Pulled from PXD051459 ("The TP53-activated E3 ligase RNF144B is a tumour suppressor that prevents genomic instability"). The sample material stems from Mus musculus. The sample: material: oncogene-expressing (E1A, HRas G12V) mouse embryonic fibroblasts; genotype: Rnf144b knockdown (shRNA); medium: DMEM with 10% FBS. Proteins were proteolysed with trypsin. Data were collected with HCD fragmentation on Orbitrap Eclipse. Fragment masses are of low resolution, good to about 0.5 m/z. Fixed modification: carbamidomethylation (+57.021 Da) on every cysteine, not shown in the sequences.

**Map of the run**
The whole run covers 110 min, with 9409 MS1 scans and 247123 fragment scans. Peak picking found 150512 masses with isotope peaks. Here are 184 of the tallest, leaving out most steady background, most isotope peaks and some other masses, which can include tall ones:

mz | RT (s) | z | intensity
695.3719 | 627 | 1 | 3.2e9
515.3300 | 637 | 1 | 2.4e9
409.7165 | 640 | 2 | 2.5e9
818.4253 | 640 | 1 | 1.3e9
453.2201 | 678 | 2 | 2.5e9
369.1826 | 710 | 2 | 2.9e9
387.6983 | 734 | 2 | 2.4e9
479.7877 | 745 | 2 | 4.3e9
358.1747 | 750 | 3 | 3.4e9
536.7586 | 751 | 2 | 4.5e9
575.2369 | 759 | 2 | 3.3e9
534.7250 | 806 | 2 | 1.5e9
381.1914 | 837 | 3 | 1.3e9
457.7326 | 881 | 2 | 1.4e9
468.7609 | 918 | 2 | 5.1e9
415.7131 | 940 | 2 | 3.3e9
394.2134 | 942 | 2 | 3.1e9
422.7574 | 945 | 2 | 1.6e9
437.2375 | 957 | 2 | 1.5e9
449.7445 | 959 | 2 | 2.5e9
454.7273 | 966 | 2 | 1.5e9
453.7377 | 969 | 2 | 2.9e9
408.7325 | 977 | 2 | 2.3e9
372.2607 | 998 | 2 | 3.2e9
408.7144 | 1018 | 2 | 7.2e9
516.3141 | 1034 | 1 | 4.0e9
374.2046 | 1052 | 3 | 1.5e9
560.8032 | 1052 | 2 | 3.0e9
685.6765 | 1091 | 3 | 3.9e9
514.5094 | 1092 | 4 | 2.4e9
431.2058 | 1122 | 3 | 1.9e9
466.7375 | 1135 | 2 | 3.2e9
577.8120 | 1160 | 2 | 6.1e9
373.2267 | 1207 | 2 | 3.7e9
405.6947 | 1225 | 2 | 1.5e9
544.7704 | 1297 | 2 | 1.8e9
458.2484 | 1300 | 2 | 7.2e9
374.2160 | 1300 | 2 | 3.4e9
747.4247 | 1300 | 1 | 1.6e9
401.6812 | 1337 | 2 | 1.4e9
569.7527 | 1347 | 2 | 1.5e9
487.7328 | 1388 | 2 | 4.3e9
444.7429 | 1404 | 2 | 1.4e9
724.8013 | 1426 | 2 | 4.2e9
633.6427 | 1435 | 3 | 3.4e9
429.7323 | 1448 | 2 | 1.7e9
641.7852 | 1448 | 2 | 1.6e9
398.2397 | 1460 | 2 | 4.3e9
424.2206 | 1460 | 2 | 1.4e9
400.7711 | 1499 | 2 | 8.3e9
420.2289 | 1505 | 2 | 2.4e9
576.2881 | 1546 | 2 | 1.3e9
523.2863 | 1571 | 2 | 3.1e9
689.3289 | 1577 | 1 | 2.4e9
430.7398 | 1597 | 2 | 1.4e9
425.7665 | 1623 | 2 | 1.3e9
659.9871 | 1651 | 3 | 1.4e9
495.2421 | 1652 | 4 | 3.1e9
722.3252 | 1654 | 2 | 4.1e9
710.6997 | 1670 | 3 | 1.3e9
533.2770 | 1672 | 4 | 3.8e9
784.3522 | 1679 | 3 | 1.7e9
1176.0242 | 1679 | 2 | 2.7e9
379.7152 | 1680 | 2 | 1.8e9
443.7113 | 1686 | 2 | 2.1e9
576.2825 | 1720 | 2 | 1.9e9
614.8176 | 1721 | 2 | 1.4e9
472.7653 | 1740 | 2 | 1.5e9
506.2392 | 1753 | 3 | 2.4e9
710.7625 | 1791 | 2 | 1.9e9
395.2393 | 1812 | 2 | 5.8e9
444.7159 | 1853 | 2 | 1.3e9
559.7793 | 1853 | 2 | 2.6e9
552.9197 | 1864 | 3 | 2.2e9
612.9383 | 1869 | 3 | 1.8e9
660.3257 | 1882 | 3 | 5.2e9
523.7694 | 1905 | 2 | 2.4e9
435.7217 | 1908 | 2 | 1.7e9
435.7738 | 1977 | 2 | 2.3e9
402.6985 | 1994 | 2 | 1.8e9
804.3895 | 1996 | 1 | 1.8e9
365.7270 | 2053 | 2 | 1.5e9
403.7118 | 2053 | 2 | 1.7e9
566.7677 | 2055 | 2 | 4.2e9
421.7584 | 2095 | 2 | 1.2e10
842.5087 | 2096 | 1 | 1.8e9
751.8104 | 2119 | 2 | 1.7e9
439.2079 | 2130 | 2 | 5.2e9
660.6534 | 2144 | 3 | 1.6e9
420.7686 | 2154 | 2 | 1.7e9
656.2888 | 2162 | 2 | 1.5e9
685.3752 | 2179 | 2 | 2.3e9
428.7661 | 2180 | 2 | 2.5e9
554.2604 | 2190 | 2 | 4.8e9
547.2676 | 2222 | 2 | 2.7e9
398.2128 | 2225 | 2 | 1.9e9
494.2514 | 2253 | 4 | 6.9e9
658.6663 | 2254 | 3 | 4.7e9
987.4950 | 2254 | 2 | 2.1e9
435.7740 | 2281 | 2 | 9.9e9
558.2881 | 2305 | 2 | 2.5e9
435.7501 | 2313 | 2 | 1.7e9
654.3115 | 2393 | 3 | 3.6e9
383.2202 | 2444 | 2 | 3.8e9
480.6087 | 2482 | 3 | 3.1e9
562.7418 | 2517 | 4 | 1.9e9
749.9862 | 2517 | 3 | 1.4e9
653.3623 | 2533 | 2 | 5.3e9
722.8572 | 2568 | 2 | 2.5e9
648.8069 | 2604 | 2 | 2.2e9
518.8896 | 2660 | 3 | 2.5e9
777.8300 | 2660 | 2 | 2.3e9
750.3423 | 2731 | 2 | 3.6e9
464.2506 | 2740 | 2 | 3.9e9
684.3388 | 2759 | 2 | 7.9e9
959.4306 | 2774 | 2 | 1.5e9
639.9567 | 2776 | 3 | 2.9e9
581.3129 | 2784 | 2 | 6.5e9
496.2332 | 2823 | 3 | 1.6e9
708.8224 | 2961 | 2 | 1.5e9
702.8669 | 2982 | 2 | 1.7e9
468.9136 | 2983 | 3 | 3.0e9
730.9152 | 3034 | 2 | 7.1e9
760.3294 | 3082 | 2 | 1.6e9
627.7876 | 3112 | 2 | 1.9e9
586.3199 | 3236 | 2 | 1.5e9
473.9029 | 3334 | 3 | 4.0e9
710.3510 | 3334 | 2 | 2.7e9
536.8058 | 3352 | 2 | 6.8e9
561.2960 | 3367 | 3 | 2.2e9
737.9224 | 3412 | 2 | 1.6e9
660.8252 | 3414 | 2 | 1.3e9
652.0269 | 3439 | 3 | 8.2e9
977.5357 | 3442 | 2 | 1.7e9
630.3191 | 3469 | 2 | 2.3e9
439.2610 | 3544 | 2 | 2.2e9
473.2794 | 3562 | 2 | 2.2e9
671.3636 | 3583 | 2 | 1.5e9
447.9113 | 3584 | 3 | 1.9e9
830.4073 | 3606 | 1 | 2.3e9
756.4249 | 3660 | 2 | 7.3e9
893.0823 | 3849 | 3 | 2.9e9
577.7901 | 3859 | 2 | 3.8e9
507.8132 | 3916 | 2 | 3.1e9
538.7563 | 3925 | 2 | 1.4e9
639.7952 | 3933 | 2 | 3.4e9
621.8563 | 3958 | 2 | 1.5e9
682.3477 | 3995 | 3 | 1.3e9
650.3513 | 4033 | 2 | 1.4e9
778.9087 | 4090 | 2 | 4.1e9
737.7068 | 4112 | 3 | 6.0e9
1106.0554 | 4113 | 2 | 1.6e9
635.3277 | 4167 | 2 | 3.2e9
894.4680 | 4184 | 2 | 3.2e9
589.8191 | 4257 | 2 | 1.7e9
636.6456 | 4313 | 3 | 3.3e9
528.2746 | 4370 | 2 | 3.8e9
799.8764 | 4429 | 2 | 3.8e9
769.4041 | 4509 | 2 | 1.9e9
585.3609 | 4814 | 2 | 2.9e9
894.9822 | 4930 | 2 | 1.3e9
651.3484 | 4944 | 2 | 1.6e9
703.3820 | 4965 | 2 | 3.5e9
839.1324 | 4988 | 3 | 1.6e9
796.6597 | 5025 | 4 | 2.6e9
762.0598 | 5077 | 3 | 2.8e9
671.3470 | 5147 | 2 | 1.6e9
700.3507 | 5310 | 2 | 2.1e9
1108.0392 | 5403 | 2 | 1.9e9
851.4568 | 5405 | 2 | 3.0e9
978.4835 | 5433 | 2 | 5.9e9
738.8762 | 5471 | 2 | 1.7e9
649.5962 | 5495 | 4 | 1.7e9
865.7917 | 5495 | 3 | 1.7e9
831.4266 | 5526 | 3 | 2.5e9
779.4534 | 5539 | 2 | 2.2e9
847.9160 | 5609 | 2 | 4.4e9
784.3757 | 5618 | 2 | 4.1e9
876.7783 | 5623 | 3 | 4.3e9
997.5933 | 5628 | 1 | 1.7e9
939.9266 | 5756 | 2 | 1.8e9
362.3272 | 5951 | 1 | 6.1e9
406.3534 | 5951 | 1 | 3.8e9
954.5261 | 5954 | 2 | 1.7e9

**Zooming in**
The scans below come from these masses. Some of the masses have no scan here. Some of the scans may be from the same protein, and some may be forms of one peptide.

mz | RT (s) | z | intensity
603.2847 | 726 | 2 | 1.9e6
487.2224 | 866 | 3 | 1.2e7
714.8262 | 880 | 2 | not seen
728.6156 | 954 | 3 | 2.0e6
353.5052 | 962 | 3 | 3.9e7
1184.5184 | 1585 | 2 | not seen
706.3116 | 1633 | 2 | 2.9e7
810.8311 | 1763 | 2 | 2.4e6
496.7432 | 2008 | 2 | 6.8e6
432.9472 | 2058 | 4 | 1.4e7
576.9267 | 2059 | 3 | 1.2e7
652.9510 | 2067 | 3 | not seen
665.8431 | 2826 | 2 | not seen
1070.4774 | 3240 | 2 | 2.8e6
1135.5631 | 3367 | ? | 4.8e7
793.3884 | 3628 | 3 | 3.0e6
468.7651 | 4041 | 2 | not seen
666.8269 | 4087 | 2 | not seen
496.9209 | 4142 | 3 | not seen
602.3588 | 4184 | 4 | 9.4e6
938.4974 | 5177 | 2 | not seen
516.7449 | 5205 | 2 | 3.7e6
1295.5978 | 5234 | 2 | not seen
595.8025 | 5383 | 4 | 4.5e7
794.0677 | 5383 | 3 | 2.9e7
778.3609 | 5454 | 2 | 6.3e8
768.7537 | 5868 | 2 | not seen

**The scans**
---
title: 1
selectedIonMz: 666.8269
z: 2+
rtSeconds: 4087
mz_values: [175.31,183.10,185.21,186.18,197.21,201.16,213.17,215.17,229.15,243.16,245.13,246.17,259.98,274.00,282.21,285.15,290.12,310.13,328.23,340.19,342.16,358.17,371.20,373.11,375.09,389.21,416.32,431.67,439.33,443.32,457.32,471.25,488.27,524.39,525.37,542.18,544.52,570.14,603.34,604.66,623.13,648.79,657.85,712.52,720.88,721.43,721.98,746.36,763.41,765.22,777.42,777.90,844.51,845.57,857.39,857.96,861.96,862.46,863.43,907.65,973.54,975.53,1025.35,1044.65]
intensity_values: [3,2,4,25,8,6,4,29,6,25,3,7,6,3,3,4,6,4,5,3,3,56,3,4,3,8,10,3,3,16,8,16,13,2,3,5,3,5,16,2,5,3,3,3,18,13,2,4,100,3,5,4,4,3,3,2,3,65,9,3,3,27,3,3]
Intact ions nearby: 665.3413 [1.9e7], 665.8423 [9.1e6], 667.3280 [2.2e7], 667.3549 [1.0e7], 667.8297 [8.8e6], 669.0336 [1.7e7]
Peak annotations: 215.17 -> a2+; 243.16 -> b2+; 290.12 -> y2+; 340.19 -> b3-H2O+; 358.17 -> b3+; 371.20 -> y3-H2O+; 389.21 -> y3+; 443.32 -> a4+; 471.25 -> b4+; 488.27 -> y4+; 603.34 -> y5+; 657.85 -> p-H2O++; 746.36 -> y6-NH3+; 763.41 -> y6+; 844.51 -> y7-H2O+; 862.46 -> y7+; 863.43 -> y7+ isotope; 975.53 -> y8+
Possible peptides:
1. LEDLVCDVVDR [almost certain]

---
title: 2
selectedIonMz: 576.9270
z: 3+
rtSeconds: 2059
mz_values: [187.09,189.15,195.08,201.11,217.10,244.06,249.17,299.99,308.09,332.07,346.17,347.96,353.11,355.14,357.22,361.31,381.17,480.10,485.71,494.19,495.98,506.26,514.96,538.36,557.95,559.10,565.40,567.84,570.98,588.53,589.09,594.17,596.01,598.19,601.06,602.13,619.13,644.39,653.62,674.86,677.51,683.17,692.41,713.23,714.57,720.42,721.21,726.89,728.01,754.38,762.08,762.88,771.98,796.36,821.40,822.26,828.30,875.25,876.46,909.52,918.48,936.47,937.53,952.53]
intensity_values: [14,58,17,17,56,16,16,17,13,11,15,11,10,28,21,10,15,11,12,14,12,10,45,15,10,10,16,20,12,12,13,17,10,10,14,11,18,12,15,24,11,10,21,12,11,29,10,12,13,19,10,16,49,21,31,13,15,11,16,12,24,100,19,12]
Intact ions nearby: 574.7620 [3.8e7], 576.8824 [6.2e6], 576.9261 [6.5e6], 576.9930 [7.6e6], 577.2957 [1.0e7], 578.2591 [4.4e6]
Peak annotations: 187.09 -> b2+; 244.06 -> b3+; 346.17 -> y3+; 381.17 -> b4+; 480.10 -> y8++; 494.19 -> b5+; 514.96 -> y13+++; 598.19 -> y5+; 674.86 -> y11++; 692.41 -> b12++; 713.23 -> y6+; 728.01 -> b13++; 771.98 -> y13++; 821.40 -> y14++; 828.30 -> y7+
Possible peptides:
1. SVGHIFEMDDHDAQK [almost certain]

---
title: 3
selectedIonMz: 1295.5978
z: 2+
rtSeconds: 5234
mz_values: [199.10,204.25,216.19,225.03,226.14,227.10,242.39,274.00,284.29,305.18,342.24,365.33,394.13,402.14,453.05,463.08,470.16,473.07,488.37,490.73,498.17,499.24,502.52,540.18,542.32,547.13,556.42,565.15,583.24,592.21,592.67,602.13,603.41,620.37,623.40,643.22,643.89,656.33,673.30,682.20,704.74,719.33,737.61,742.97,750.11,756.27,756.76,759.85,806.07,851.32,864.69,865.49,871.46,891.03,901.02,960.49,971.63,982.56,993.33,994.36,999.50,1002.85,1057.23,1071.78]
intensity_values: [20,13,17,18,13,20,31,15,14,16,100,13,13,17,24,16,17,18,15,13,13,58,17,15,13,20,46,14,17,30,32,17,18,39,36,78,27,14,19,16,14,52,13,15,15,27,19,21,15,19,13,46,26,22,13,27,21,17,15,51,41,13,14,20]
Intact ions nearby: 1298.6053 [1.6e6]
Peak annotations: 216.19 -> y2-H2O+; 225.03 -> b2-NH3+; 242.39 -> b2+; 305.18 -> y3+; 402.14 -> y4+; 499.24 -> y5+; 556.42 -> y6+; 565.15 -> b5-H2O+ or y11++; 583.24 -> b5+; 643.22 -> y7+; 756.27 -> y8+; 865.49 -> y16++; 871.46 -> y9+; 960.49 -> b8+; 982.56 -> y10-NH3+; 999.50 -> y10+
Possible peptides:
1. IQPEDMFVCDINEQDISGPPASK [almost certain]

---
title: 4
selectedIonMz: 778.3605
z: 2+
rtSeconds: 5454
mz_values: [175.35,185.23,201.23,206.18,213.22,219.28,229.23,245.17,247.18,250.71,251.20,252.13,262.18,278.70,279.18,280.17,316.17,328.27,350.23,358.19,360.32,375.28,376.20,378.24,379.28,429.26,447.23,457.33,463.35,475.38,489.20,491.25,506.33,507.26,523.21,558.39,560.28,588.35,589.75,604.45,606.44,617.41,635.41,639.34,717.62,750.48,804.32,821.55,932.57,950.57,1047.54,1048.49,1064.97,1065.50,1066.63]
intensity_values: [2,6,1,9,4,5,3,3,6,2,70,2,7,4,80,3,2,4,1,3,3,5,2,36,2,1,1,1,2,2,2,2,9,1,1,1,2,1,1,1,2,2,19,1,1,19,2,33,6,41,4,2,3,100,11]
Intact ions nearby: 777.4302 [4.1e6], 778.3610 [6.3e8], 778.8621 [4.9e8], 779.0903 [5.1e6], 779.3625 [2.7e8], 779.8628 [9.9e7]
Peak annotations: 245.17 -> y2-NH3+; 251.20 -> a2+; 262.18 -> y2+; 279.18 -> b2+; 358.19 -> y3-NH3+; 360.32 -> b3-H2O+; 375.28 -> y3+; 378.24 -> b3+; 379.28 -> b3+ isotope; 463.35 -> a4+; 491.25 -> b4+; 506.33 -> y4+; 507.26 -> y4+ isotope; 588.35 -> b5-H2O+; 606.44 -> b5+; 635.41 -> y5+; 750.48 -> y6+; 821.55 -> y7+; 932.57 -> y8-H2O+; 950.57 -> y8+; 1047.54 -> y9-H2O+; 1065.50 -> y9+; 1066.63 -> y9+ isotope
Possible peptides:
1. MFVLDEADEMLSR [almost certain]

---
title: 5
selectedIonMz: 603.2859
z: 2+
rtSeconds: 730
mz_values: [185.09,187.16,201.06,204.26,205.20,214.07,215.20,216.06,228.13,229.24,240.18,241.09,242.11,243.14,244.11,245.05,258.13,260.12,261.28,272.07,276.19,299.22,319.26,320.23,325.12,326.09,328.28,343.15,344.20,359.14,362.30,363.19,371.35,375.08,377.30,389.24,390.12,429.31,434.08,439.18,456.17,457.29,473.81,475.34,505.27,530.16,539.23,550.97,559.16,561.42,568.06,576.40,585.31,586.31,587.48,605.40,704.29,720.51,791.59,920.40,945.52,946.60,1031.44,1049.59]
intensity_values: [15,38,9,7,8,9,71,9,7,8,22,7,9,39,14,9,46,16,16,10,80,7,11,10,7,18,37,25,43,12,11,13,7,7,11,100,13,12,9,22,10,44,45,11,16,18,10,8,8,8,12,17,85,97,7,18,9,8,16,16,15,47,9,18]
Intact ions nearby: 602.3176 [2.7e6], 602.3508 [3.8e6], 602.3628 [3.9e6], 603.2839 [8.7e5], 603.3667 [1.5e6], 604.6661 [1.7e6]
Peak annotations: 258.13 -> a3+; 276.19 -> y2+; 363.19 -> y3+; 434.08 -> y4+; 505.27 -> y5+; 559.16 -> y6-NH3+; 576.40 -> y6+; 704.29 -> y7+; 791.59 -> y8+; 920.40 -> y9+; 1031.44 -> y10-H2O+ or a11+; 1049.59 -> y10+
Possible peptides:
1. GVEESQAAASEK [almost certain]

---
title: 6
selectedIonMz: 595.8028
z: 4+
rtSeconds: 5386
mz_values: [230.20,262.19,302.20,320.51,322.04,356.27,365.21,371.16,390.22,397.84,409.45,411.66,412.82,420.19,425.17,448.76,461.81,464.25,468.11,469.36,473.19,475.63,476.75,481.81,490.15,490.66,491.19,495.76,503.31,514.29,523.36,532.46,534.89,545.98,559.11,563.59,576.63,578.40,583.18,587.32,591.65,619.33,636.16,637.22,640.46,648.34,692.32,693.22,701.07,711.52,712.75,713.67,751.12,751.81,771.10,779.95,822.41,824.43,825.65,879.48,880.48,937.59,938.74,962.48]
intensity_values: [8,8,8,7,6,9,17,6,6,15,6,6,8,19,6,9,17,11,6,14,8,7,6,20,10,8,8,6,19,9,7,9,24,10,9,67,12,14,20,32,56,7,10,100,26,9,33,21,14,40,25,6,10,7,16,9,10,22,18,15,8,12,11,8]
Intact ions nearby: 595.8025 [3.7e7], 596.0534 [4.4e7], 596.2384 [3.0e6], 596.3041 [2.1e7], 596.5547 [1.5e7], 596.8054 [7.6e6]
Peak annotations: 262.19 -> y2+; 356.27 -> y6++; 365.21 -> b3+; 390.22 -> y3+; 411.66 -> b7++; 412.82 -> y7++; 425.17 -> y11+++; 464.25 -> b4+; 469.36 -> y8++; 503.31 -> y4+; 534.89 -> y9++; 545.98 -> b10-H2O++; 563.59 -> y10++; 591.65 -> p-H2O++++; 637.22 -> y11++; 640.46 -> y5+; 701.07 -> y12++; 711.52 -> y6+; 779.95 -> y14++; 822.41 -> b7+; 824.43 -> y7+; 879.48 -> b8+; 880.48 -> b8+ isotope; 937.59 -> y8+; 962.48 -> b9-H2O+
Possible peptides:
1. LNHVGDWGTQFGMLIAHLQDK [almost certain]

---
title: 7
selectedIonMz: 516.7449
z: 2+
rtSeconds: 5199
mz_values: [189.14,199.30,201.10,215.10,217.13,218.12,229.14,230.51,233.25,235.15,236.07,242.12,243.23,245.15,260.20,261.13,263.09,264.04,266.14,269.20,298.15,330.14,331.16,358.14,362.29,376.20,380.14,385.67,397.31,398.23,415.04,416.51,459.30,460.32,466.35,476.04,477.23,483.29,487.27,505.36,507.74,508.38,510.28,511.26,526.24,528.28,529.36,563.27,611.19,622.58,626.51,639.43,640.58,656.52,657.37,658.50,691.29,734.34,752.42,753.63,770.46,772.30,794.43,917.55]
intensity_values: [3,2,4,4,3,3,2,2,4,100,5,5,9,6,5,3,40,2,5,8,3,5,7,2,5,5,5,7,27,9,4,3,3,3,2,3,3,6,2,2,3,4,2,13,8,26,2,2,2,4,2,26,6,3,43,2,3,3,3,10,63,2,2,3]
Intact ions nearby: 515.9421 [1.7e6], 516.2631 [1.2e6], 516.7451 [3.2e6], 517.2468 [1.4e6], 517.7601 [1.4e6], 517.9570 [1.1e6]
Peak annotations: 235.15 -> a2+; 243.23 -> y2-NH3+; 245.15 -> b2-H2O+; 260.20 -> y2+; 263.09 -> b2+; 358.14 -> b3-H2O+; 376.20 -> b3+; 397.31 -> y3+; 398.23 -> y3+ isotope; 477.23 -> a4+; 487.27 -> b4-H2O+; 505.36 -> b4+; 511.26 -> y4-NH3+; 528.28 -> y4+; 529.36 -> y4+ isotope; 639.43 -> y5-H2O+; 640.58 -> y5-H2O+ isotope; 657.37 -> y5+; 658.50 -> y5+ isotope; 752.42 -> y6-H2O+; 770.46 -> y6+; 917.55 -> y7+
Possible peptides:
1. N(+0.98)FLEMHQL [almost certain]

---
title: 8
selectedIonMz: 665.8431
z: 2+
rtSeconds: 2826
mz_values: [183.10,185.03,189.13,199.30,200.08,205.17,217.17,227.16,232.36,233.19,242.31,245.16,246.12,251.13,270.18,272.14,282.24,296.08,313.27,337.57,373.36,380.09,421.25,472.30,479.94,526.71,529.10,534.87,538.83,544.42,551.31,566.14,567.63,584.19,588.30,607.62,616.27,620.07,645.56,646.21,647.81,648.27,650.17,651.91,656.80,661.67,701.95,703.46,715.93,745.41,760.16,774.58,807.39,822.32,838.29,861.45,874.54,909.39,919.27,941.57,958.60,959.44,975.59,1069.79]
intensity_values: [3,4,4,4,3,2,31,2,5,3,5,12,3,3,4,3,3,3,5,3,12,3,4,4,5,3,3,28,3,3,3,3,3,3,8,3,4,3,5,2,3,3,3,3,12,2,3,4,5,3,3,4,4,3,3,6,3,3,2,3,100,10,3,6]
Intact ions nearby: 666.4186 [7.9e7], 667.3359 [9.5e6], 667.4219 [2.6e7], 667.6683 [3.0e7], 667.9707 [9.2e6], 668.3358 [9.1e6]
Peak annotations: 217.17 -> a2+; 227.16 -> b2-H2O+; 232.36 -> y2+; 245.16 -> b2+; 313.27 -> y3-H2O+; 373.36 -> b3+; 534.87 -> y11-H2O++; 656.80 -> p-H2O++; 703.46 -> y7+; 774.58 -> y8+; 861.45 -> y9+; 941.57 -> y10-NH3+; 958.60 -> y10+; 959.44 -> y10+ isotope
Possible peptides:
1. MIQPSADGSLVGR [almost certain]

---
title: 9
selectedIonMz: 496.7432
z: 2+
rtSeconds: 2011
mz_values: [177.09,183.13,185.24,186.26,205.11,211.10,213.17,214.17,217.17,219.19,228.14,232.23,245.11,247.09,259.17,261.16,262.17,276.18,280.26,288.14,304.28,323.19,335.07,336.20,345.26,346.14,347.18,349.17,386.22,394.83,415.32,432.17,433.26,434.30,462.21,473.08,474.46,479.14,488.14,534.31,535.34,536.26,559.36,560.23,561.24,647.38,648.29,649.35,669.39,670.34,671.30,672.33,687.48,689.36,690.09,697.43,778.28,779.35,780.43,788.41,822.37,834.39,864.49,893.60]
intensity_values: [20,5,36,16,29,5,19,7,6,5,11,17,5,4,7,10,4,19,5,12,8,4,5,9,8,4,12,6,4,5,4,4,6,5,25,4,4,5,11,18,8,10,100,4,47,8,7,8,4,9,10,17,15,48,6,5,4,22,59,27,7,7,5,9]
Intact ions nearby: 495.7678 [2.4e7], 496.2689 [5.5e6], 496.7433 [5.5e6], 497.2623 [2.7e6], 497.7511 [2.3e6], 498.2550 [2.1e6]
Peak annotations: 177.09 -> a2+; 205.11 -> b2+; 232.23 -> y2+; 276.18 -> a3+; 304.28 -> b3+; 345.26 -> y6++; 347.18 -> y3+; 394.83 -> y7++; 432.17 -> b4+; 462.21 -> y4+; 561.24 -> y5+; 671.30 -> y6-H2O+; 672.33 -> y6-NH3+; 689.36 -> y6+; 788.41 -> y7+
Possible peptides:
1. GFVQVDDGR [highly likely]

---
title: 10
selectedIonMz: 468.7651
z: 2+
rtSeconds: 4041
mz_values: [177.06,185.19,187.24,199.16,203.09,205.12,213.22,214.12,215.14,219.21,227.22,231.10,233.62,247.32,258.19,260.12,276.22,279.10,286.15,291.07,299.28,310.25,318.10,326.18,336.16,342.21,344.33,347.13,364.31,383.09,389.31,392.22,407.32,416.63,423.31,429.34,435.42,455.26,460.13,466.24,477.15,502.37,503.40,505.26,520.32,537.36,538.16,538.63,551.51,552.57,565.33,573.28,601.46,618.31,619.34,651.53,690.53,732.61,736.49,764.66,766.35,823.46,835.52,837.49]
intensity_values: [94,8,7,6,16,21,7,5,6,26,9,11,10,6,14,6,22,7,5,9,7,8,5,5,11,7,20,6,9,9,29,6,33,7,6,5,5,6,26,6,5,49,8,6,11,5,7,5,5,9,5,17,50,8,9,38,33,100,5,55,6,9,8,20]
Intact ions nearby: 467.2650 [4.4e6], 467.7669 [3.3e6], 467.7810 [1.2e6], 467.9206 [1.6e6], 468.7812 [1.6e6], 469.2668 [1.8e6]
Peak annotations: 177.06 -> a2+; 187.24 -> b2-H2O+; 205.12 -> b2+; 258.19 -> y2-H2O+; 276.22 -> y2+; 318.10 -> b3-H2O+; 336.16 -> b3+; 389.31 -> y3+; 460.13 -> p-H2O++; 502.37 -> y4+; 503.40 -> y4+ isotope; 520.32 -> a5+; 601.46 -> y5+; 732.61 -> y6+
Possible peptides:
1. GFMVLIEK [almost certain]

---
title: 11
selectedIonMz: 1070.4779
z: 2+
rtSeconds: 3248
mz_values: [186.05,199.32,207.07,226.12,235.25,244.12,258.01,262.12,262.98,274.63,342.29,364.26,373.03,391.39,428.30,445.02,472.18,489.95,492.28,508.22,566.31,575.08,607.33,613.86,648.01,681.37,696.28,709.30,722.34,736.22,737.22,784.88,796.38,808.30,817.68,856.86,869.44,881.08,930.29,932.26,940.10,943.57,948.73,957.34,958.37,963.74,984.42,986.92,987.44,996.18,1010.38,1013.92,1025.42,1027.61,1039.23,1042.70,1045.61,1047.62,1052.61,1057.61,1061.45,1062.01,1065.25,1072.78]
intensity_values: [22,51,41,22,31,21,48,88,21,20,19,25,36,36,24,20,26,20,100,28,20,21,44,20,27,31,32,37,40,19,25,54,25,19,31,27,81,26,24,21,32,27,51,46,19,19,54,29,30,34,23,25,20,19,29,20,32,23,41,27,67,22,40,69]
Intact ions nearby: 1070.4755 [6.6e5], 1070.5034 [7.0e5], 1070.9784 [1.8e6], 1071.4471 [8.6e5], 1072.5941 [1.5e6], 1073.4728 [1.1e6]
Peak annotations: 199.32 -> a2+; 262.12 -> y2+; 391.39 -> y3+; 428.30 -> b4+; 492.28 -> y4+; 607.33 -> y5+; 681.37 -> a7+; 709.30 -> b7+; 722.34 -> y6+; 784.88 -> y13++; 796.38 -> b8+; 856.86 -> y15++; 869.44 -> y7+; 940.10 -> b17++; 943.57 -> b9+; 957.34 -> y17++; 984.42 -> y8+; 1013.92 -> y18++; 1057.61 -> b10+; 1061.45 -> p-H2O++
Possible peptides:
1. IISNSGHSFNVDFDDTEDK [almost certain]

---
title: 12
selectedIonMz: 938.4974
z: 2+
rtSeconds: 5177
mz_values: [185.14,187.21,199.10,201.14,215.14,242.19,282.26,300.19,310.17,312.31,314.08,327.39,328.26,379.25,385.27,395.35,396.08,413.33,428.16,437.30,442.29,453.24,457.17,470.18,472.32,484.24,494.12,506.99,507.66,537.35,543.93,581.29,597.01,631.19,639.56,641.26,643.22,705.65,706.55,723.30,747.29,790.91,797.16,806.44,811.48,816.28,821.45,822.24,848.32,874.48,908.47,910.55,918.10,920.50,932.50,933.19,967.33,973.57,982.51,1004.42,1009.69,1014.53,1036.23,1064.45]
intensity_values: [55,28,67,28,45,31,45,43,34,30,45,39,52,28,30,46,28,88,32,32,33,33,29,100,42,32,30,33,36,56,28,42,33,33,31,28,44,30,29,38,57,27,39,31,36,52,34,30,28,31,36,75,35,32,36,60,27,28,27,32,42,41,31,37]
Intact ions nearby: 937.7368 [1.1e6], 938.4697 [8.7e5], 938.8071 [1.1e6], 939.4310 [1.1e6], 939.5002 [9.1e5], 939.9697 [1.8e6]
Peak annotations: 199.10 -> b2+; 300.19 -> b3+; 310.17 -> y2+; 385.27 -> a4+; 413.33 -> b4+; 537.35 -> y5+; 641.26 -> b6+; 723.30 -> y6+; 910.55 -> b9+
Possible peptides:
1. VVTLVEDPGGSVWGVAYK [almost certain]

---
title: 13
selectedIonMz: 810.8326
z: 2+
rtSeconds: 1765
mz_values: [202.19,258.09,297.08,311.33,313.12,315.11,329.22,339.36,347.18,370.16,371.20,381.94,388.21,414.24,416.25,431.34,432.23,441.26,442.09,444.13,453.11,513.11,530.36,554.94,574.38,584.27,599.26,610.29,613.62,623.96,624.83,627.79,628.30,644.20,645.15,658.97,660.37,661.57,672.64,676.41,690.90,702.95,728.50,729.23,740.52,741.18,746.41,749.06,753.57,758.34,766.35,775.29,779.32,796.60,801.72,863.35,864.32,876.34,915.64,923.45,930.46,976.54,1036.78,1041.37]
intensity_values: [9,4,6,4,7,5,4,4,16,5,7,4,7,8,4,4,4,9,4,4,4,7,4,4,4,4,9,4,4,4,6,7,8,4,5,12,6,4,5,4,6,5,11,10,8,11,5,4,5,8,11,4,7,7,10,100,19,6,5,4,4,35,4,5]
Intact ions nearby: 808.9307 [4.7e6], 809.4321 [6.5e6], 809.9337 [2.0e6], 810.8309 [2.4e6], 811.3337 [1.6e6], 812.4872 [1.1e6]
Peak annotations: 202.19 -> b2+; 313.12 -> b3-H2O+; 329.22 -> y3-H2O+; 347.18 -> y3+; 370.16 -> b4-H2O+; 371.20 -> b4-NH3+; 388.21 -> b4+; 431.34 -> a5+; 432.23 -> y8++; 441.26 -> b5-H2O+; 530.36 -> b6+; 628.30 -> b7-NH3+; 758.34 -> b8+; 766.35 -> y7+; 801.72 -> p-H2O++; 863.35 -> y8+; 864.32 -> y8+ isotope; 976.54 -> y9+
Possible peptides:
1. NSEGAADLPGCSDGDR [almost certain]

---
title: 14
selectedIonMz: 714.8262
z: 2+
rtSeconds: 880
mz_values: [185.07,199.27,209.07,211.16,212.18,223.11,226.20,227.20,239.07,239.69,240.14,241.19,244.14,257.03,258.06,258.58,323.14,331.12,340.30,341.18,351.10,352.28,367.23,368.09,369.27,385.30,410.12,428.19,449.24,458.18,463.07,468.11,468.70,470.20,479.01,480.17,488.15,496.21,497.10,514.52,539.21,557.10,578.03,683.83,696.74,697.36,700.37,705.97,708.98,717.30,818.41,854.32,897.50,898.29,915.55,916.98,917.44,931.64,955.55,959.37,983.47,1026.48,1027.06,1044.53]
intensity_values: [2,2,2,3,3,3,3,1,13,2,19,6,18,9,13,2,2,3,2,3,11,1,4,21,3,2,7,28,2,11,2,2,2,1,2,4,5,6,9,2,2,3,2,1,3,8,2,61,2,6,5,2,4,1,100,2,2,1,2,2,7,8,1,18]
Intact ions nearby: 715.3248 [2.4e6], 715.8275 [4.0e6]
Peak annotations: 226.20 -> y2-H2O+; 239.07 -> b2-H2O+; 240.14 -> b2-NH3+; 244.14 -> y2+; 257.03 -> b2+; 331.12 -> y3+; 367.23 -> b3-H2O+; 368.09 -> b3-NH3+; 369.27 -> b3-NH3+ isotope; 428.19 -> y4+; 458.18 -> y8++; 496.21 -> b4-H2O+; 497.10 -> b4-NH3+; 539.21 -> y5-H2O+; 557.10 -> y5+; 705.97 -> p-H2O++; 717.30 -> y6+; 818.41 -> y7+; 897.50 -> y8-H2O+; 915.55 -> y8+; 983.47 -> b8-H2O+; 1026.48 -> y9-H2O+; 1044.53 -> y9+
Possible peptides:
1. QQQEPTCEPSPK [almost certain]

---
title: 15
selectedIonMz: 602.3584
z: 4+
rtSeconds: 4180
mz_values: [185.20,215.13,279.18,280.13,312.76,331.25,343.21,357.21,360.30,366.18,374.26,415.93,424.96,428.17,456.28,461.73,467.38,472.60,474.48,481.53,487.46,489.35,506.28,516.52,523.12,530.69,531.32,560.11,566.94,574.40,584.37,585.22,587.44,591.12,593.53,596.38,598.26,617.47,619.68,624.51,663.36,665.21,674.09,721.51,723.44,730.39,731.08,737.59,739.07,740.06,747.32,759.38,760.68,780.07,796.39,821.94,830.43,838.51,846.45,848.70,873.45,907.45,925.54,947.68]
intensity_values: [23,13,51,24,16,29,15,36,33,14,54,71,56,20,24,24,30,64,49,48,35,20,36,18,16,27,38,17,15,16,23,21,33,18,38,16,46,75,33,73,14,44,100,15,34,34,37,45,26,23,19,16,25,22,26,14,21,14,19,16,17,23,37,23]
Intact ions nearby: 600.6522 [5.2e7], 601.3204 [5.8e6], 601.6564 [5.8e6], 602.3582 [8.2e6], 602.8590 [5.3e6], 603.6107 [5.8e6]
Peak annotations: 185.20 -> b3++; 424.96 -> b7++; 481.53 -> b8++; 487.46 -> y4+; 489.35 -> b4-NH3+; 506.28 -> b4+; 560.11 -> y10++; 587.44 -> b10++; 598.26 -> p-H2O++++; 617.47 -> y11++; 619.68 -> b5+; 624.51 -> y5+; 723.44 -> y13++; 737.59 -> y6+; 780.07 -> y14++; 848.70 -> b7+; 947.68 -> y8+
Possible peptides:
1. RLVHLQTLVLN(+0.98)GNPLLHAQLR [highly likely]
2. RLVHLQTLVLNGN(+0.98)PLLHAQLR [less likely]
The site of the modification is ambiguous.

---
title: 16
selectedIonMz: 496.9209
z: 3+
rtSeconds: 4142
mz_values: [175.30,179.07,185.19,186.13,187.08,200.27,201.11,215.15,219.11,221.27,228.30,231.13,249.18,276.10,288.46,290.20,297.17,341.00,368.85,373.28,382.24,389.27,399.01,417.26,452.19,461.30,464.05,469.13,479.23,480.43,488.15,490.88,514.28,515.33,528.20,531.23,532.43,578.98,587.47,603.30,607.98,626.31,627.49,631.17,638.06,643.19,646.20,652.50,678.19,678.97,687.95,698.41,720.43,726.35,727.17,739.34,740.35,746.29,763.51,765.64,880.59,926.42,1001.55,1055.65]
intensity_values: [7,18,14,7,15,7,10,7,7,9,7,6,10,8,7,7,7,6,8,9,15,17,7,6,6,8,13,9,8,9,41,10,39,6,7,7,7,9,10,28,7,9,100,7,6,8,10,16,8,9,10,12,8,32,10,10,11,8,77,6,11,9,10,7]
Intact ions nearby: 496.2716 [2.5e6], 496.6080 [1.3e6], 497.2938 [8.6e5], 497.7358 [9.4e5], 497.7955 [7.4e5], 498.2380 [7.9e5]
Relative to scan 1, this peptide measures about 156.10 Da heavier. Shared peaks include that scan's y2+, y3+, y5+ and y6+. Shifted by that mass: that scan's b3+ to 514.28 (b4+ here), b4+ to 627.49 (b5+ here).
Peak annotations: 175.30 -> y1+; 200.27 -> b3++; 290.20 -> y2+; 373.28 -> y6-H2O++; 382.24 -> y6++ or b3-NH3+; 389.27 -> y3+; 488.15 -> y4+ or y8++; 514.28 -> b4+; 515.33 -> b4+ isotope; 603.30 -> y5+; 627.49 -> b5+; 726.35 -> b6+; 727.17 -> b6+ isotope; 746.29 -> y6-NH3+; 763.51 -> y6+; 1001.55 -> b8+
Possible peptides:
1. RLEDLVCDVVDR [almost certain]

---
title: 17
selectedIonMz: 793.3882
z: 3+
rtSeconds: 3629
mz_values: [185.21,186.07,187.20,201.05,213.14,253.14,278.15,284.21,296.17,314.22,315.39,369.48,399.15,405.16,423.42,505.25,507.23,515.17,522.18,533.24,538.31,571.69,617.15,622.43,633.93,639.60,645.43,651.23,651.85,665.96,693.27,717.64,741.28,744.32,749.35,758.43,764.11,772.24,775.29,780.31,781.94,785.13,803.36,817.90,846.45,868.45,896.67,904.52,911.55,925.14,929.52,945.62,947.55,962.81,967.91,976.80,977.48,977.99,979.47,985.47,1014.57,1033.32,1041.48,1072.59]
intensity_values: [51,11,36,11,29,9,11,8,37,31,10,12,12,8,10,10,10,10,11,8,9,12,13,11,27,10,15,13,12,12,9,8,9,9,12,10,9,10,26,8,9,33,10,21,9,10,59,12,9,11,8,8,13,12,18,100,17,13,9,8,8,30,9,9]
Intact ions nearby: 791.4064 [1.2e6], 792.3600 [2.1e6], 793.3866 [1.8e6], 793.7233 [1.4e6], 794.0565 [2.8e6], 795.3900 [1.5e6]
Peak annotations: 185.21 -> a2+; 213.14 -> b2+; 278.15 -> y2+; 296.17 -> b3-H2O+; 314.22 -> b3+; 505.25 -> y4+; 665.96 -> y12++; 803.36 -> y7+; 896.67 -> y17++; 904.52 -> y8+; 976.80 -> y18++; 985.47 -> b19-H2O++; 1033.32 -> y19++; 1041.48 -> y9+
Possible peptides:
1. IVTICGTSTDGMTHTQAVNLMK [almost certain]

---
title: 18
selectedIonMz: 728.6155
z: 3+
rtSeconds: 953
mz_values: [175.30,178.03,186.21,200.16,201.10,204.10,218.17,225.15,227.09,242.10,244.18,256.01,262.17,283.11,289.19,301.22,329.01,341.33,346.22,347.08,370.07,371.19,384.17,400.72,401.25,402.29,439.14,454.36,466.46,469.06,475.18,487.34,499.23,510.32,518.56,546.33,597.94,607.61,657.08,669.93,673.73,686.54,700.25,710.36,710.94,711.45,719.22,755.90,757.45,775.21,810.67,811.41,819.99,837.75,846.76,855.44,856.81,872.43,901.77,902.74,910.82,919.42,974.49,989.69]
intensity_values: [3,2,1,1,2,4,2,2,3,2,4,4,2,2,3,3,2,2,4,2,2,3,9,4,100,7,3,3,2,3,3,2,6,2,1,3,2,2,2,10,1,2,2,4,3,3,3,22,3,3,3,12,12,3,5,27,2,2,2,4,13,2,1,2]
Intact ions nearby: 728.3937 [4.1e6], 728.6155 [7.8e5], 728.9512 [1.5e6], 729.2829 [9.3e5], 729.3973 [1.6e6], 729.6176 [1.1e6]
Peak annotations: 244.18 -> y2-H2O+; 475.18 -> b4+; 546.33 -> b5+; 669.93 -> y11++; 755.90 -> y13++; 775.21 -> y7+; 819.99 -> y14++; 855.44 -> y15++; 910.82 -> y16-NH3++ or y16-H2O++; 919.42 -> y16++
Possible peptides:
1. (+42.01)-SGCQAQGDCCSRPCGAQDK [almost certain]

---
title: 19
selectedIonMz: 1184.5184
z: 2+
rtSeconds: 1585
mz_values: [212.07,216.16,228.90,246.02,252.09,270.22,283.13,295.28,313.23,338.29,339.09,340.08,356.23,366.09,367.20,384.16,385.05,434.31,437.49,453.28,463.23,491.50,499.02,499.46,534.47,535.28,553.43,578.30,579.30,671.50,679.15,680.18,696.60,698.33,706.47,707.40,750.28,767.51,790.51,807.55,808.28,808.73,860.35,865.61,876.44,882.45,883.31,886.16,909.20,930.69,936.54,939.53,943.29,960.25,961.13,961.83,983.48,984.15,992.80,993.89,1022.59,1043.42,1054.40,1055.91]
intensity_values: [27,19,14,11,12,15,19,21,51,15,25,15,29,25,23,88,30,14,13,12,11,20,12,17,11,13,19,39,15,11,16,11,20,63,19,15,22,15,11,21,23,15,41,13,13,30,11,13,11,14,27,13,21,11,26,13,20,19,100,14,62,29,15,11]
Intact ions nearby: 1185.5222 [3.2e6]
Peak annotations: none made
Possible peptides: no peptide assigned

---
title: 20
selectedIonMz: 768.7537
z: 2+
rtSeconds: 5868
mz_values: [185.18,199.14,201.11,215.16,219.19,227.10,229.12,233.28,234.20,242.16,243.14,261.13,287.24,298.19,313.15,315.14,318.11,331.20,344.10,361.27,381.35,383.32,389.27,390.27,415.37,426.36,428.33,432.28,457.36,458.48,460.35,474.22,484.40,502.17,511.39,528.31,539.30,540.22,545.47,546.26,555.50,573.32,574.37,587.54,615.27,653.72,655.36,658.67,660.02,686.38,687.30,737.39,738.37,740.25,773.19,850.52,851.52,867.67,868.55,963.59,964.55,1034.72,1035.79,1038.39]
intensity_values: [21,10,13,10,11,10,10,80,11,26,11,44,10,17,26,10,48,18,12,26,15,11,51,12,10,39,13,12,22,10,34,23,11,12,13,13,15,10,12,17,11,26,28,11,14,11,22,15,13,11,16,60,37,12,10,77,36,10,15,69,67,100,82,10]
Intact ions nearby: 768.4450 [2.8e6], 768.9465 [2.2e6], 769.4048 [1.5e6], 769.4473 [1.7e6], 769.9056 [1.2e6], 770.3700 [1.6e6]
Peak annotations: none made
Possible peptides: none found

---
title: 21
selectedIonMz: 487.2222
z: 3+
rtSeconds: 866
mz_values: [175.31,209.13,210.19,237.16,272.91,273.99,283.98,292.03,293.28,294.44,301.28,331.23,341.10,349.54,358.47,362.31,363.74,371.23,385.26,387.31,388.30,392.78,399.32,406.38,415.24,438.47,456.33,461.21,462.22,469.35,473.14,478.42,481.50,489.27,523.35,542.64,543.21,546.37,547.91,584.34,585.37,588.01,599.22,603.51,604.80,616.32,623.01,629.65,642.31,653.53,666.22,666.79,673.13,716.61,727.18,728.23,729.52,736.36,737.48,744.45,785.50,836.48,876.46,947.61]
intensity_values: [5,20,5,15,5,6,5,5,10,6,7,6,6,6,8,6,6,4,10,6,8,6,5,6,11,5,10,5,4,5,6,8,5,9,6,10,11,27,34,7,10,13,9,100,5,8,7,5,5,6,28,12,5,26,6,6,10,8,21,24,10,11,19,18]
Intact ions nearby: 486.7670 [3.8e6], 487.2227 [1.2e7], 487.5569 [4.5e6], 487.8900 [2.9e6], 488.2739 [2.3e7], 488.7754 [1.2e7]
Peak annotations: 175.31 -> y1+; 388.30 -> y3+; 489.27 -> y4+; 543.21 -> y10++; 546.37 -> y5+; 584.34 -> b6+; 603.51 -> y6+; 623.01 -> y11++; 666.79 -> y12++; 716.61 -> y7+; 744.45 -> b7+; 876.46 -> y8+; 947.61 -> y9+
Possible peptides:
1. GASCHACIGGTNVR [almost certain]

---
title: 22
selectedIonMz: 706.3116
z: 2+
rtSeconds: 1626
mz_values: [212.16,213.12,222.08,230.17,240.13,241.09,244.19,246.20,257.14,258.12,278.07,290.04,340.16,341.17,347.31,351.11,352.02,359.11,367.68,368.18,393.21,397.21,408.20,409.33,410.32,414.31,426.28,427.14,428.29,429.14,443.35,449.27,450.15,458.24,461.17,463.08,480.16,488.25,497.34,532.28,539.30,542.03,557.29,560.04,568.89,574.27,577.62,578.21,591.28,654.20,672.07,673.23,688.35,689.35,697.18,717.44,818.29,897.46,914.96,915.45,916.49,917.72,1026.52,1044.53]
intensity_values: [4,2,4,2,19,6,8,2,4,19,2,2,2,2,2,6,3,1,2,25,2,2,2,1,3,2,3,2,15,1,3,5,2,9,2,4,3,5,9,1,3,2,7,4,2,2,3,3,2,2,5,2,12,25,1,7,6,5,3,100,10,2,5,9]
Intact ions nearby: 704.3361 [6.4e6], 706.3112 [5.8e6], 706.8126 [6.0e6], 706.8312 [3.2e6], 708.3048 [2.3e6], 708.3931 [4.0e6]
Against scan 14, this peptide measures about 17.03 Da lighter. Shared peaks include that scan's y2+, y4+, y5+, y6+, y8+, y8++ and y9+. Shifted by that mass: that scan's b2+ to 240.13.
Peak annotations: 212.16 -> a2+; 222.08 -> b2-H2O+; 240.13 -> b2+; 244.19 -> y2+; 351.11 -> b3-NH3+; 368.18 -> b3+; 428.29 -> y4+; 429.14 -> y4+ isotope; 458.24 -> y8++; 480.16 -> b4-NH3+; 497.34 -> b4+; 539.30 -> y5-H2O+; 557.29 -> y5+; 717.44 -> y6+; 897.46 -> y8-H2O+; 915.45 -> y8+; 916.49 -> y8+ isotope; 1026.52 -> y9-H2O+; 1044.53 -> y9+
Possible peptides:
1. (-17.03)-QQQEPTCEPSPK [almost certain]

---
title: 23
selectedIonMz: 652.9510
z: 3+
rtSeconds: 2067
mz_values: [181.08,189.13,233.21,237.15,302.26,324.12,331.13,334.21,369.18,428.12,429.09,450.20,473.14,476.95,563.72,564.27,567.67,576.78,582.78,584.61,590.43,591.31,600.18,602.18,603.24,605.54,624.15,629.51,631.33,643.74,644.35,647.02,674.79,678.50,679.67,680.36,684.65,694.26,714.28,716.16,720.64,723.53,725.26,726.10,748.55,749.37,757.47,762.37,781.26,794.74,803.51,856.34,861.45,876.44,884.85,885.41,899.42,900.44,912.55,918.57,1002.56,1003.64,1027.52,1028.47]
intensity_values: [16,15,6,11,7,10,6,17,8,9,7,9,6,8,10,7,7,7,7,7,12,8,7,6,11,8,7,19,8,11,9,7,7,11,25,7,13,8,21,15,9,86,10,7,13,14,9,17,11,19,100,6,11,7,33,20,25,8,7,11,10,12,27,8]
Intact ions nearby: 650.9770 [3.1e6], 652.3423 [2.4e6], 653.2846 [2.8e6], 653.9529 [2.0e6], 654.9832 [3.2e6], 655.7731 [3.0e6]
Peak annotations: 189.13 -> b2+; 237.15 -> y4++; 324.12 -> a3+; 334.21 -> b3-H2O+; 450.20 -> y7++; 473.14 -> y4+; 563.72 -> y9++; 602.18 -> y5+; 624.15 -> y15+++; 629.51 -> y10++; 647.02 -> p-H2O+++; 678.50 -> b11++; 723.53 -> y12++; 762.37 -> y6+; 803.51 -> y13++; 884.85 -> y14++; 899.42 -> y7+; 900.44 -> y7+ isotope; 1027.52 -> y8+; 1028.47 -> y8+ isotope
Possible peptides:
1. STYCSTMVQHCEALNR [almost certain]

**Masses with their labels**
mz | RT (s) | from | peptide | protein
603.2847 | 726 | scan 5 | GVEESQAAASEK | Tmed8
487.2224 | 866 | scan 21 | GASCHACIGGTNVR | Eif4a1
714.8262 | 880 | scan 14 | QQQEPTCEPSPK | Hmga2
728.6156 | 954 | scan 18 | (+42.01)-SGCQAQGDCCSRPCGAQDK | Apip
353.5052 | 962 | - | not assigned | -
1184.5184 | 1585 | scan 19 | not assigned | -
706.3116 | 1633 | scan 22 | (-17.03)-QQQEPTCEPSPK | Hmga2
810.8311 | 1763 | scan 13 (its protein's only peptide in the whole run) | NSEGAADLPGCSDGDR | Pus7l (rests on one peptide)
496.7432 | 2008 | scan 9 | GFVQVDDGR | Rars1
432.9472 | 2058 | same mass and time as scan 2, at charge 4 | SVGHIFEMDDHDAQK | Nab2
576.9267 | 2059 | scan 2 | SVGHIFEMDDHDAQK | Nab2
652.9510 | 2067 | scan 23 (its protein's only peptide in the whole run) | STYCSTMVQHCEALNR | Gpn3 (rests on one peptide)
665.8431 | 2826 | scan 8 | MIQPSADGSLVGR | Gmnn
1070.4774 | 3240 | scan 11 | IISNSGHSFNVDFDDTEDK | Ca13
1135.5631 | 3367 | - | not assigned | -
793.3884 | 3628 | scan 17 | IVTICGTSTDGMTHTQAVNLMK | Mpdz
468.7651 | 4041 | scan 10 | GFMVLIEK | Mtmr6 (or a close relative)
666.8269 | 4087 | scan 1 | LEDLVCDVVDR | Nars1
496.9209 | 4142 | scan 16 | RLEDLVCDVVDR | Nars1
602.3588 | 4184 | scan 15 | RLVHLQTLVLN(+0.98)GNPLLHAQLR (site uncertain) | Flii
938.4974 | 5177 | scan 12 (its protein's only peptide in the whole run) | VVTLVEDPGGSVWGVAYK | Chac2 (rests on one peptide)
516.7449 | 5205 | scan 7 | N(+0.98)FLEMHQL | Psat1
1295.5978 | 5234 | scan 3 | IQPEDMFVCDINEQDISGPPASK | Apip
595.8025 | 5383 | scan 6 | LNHVGDWGTQFGMLIAHLQDK | Rars1
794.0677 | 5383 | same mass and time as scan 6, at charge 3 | LNHVGDWGTQFGMLIAHLQDK | Rars1
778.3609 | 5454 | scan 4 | MFVLDEADEMLSR | Eif4a1 (or a close relative)
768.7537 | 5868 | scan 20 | not assigned | -

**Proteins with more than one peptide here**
- Scans 1 and 16: 2 peptides of Asparagine--tRNA ligase, cytoplasmic (Nars1, Q8BP47). These scans cover residues 364-375 of its 559 residues.
- Scans 3 and 18: 2 peptides of Methylthioribulose-1-phosphate dehydratase (Apip, Q9WVQ5). These scans cover residues 2-20 and 67-89 of its 241 residues.
- Scans 4 and 21: 2 peptides of Eukaryotic initiation factor 4A-I (Eif4a1, P60843). These scans cover residues 128-141 and 178-190 of its 406 residues. 1 of the peptides could also come from a close relative.
- Scans 6 and 9: 2 peptides of Arginine--tRNA ligase, cytoplasmic (Rars1, Q9D0I9). These scans cover residues 235-255 and 353-361 of its 660 residues.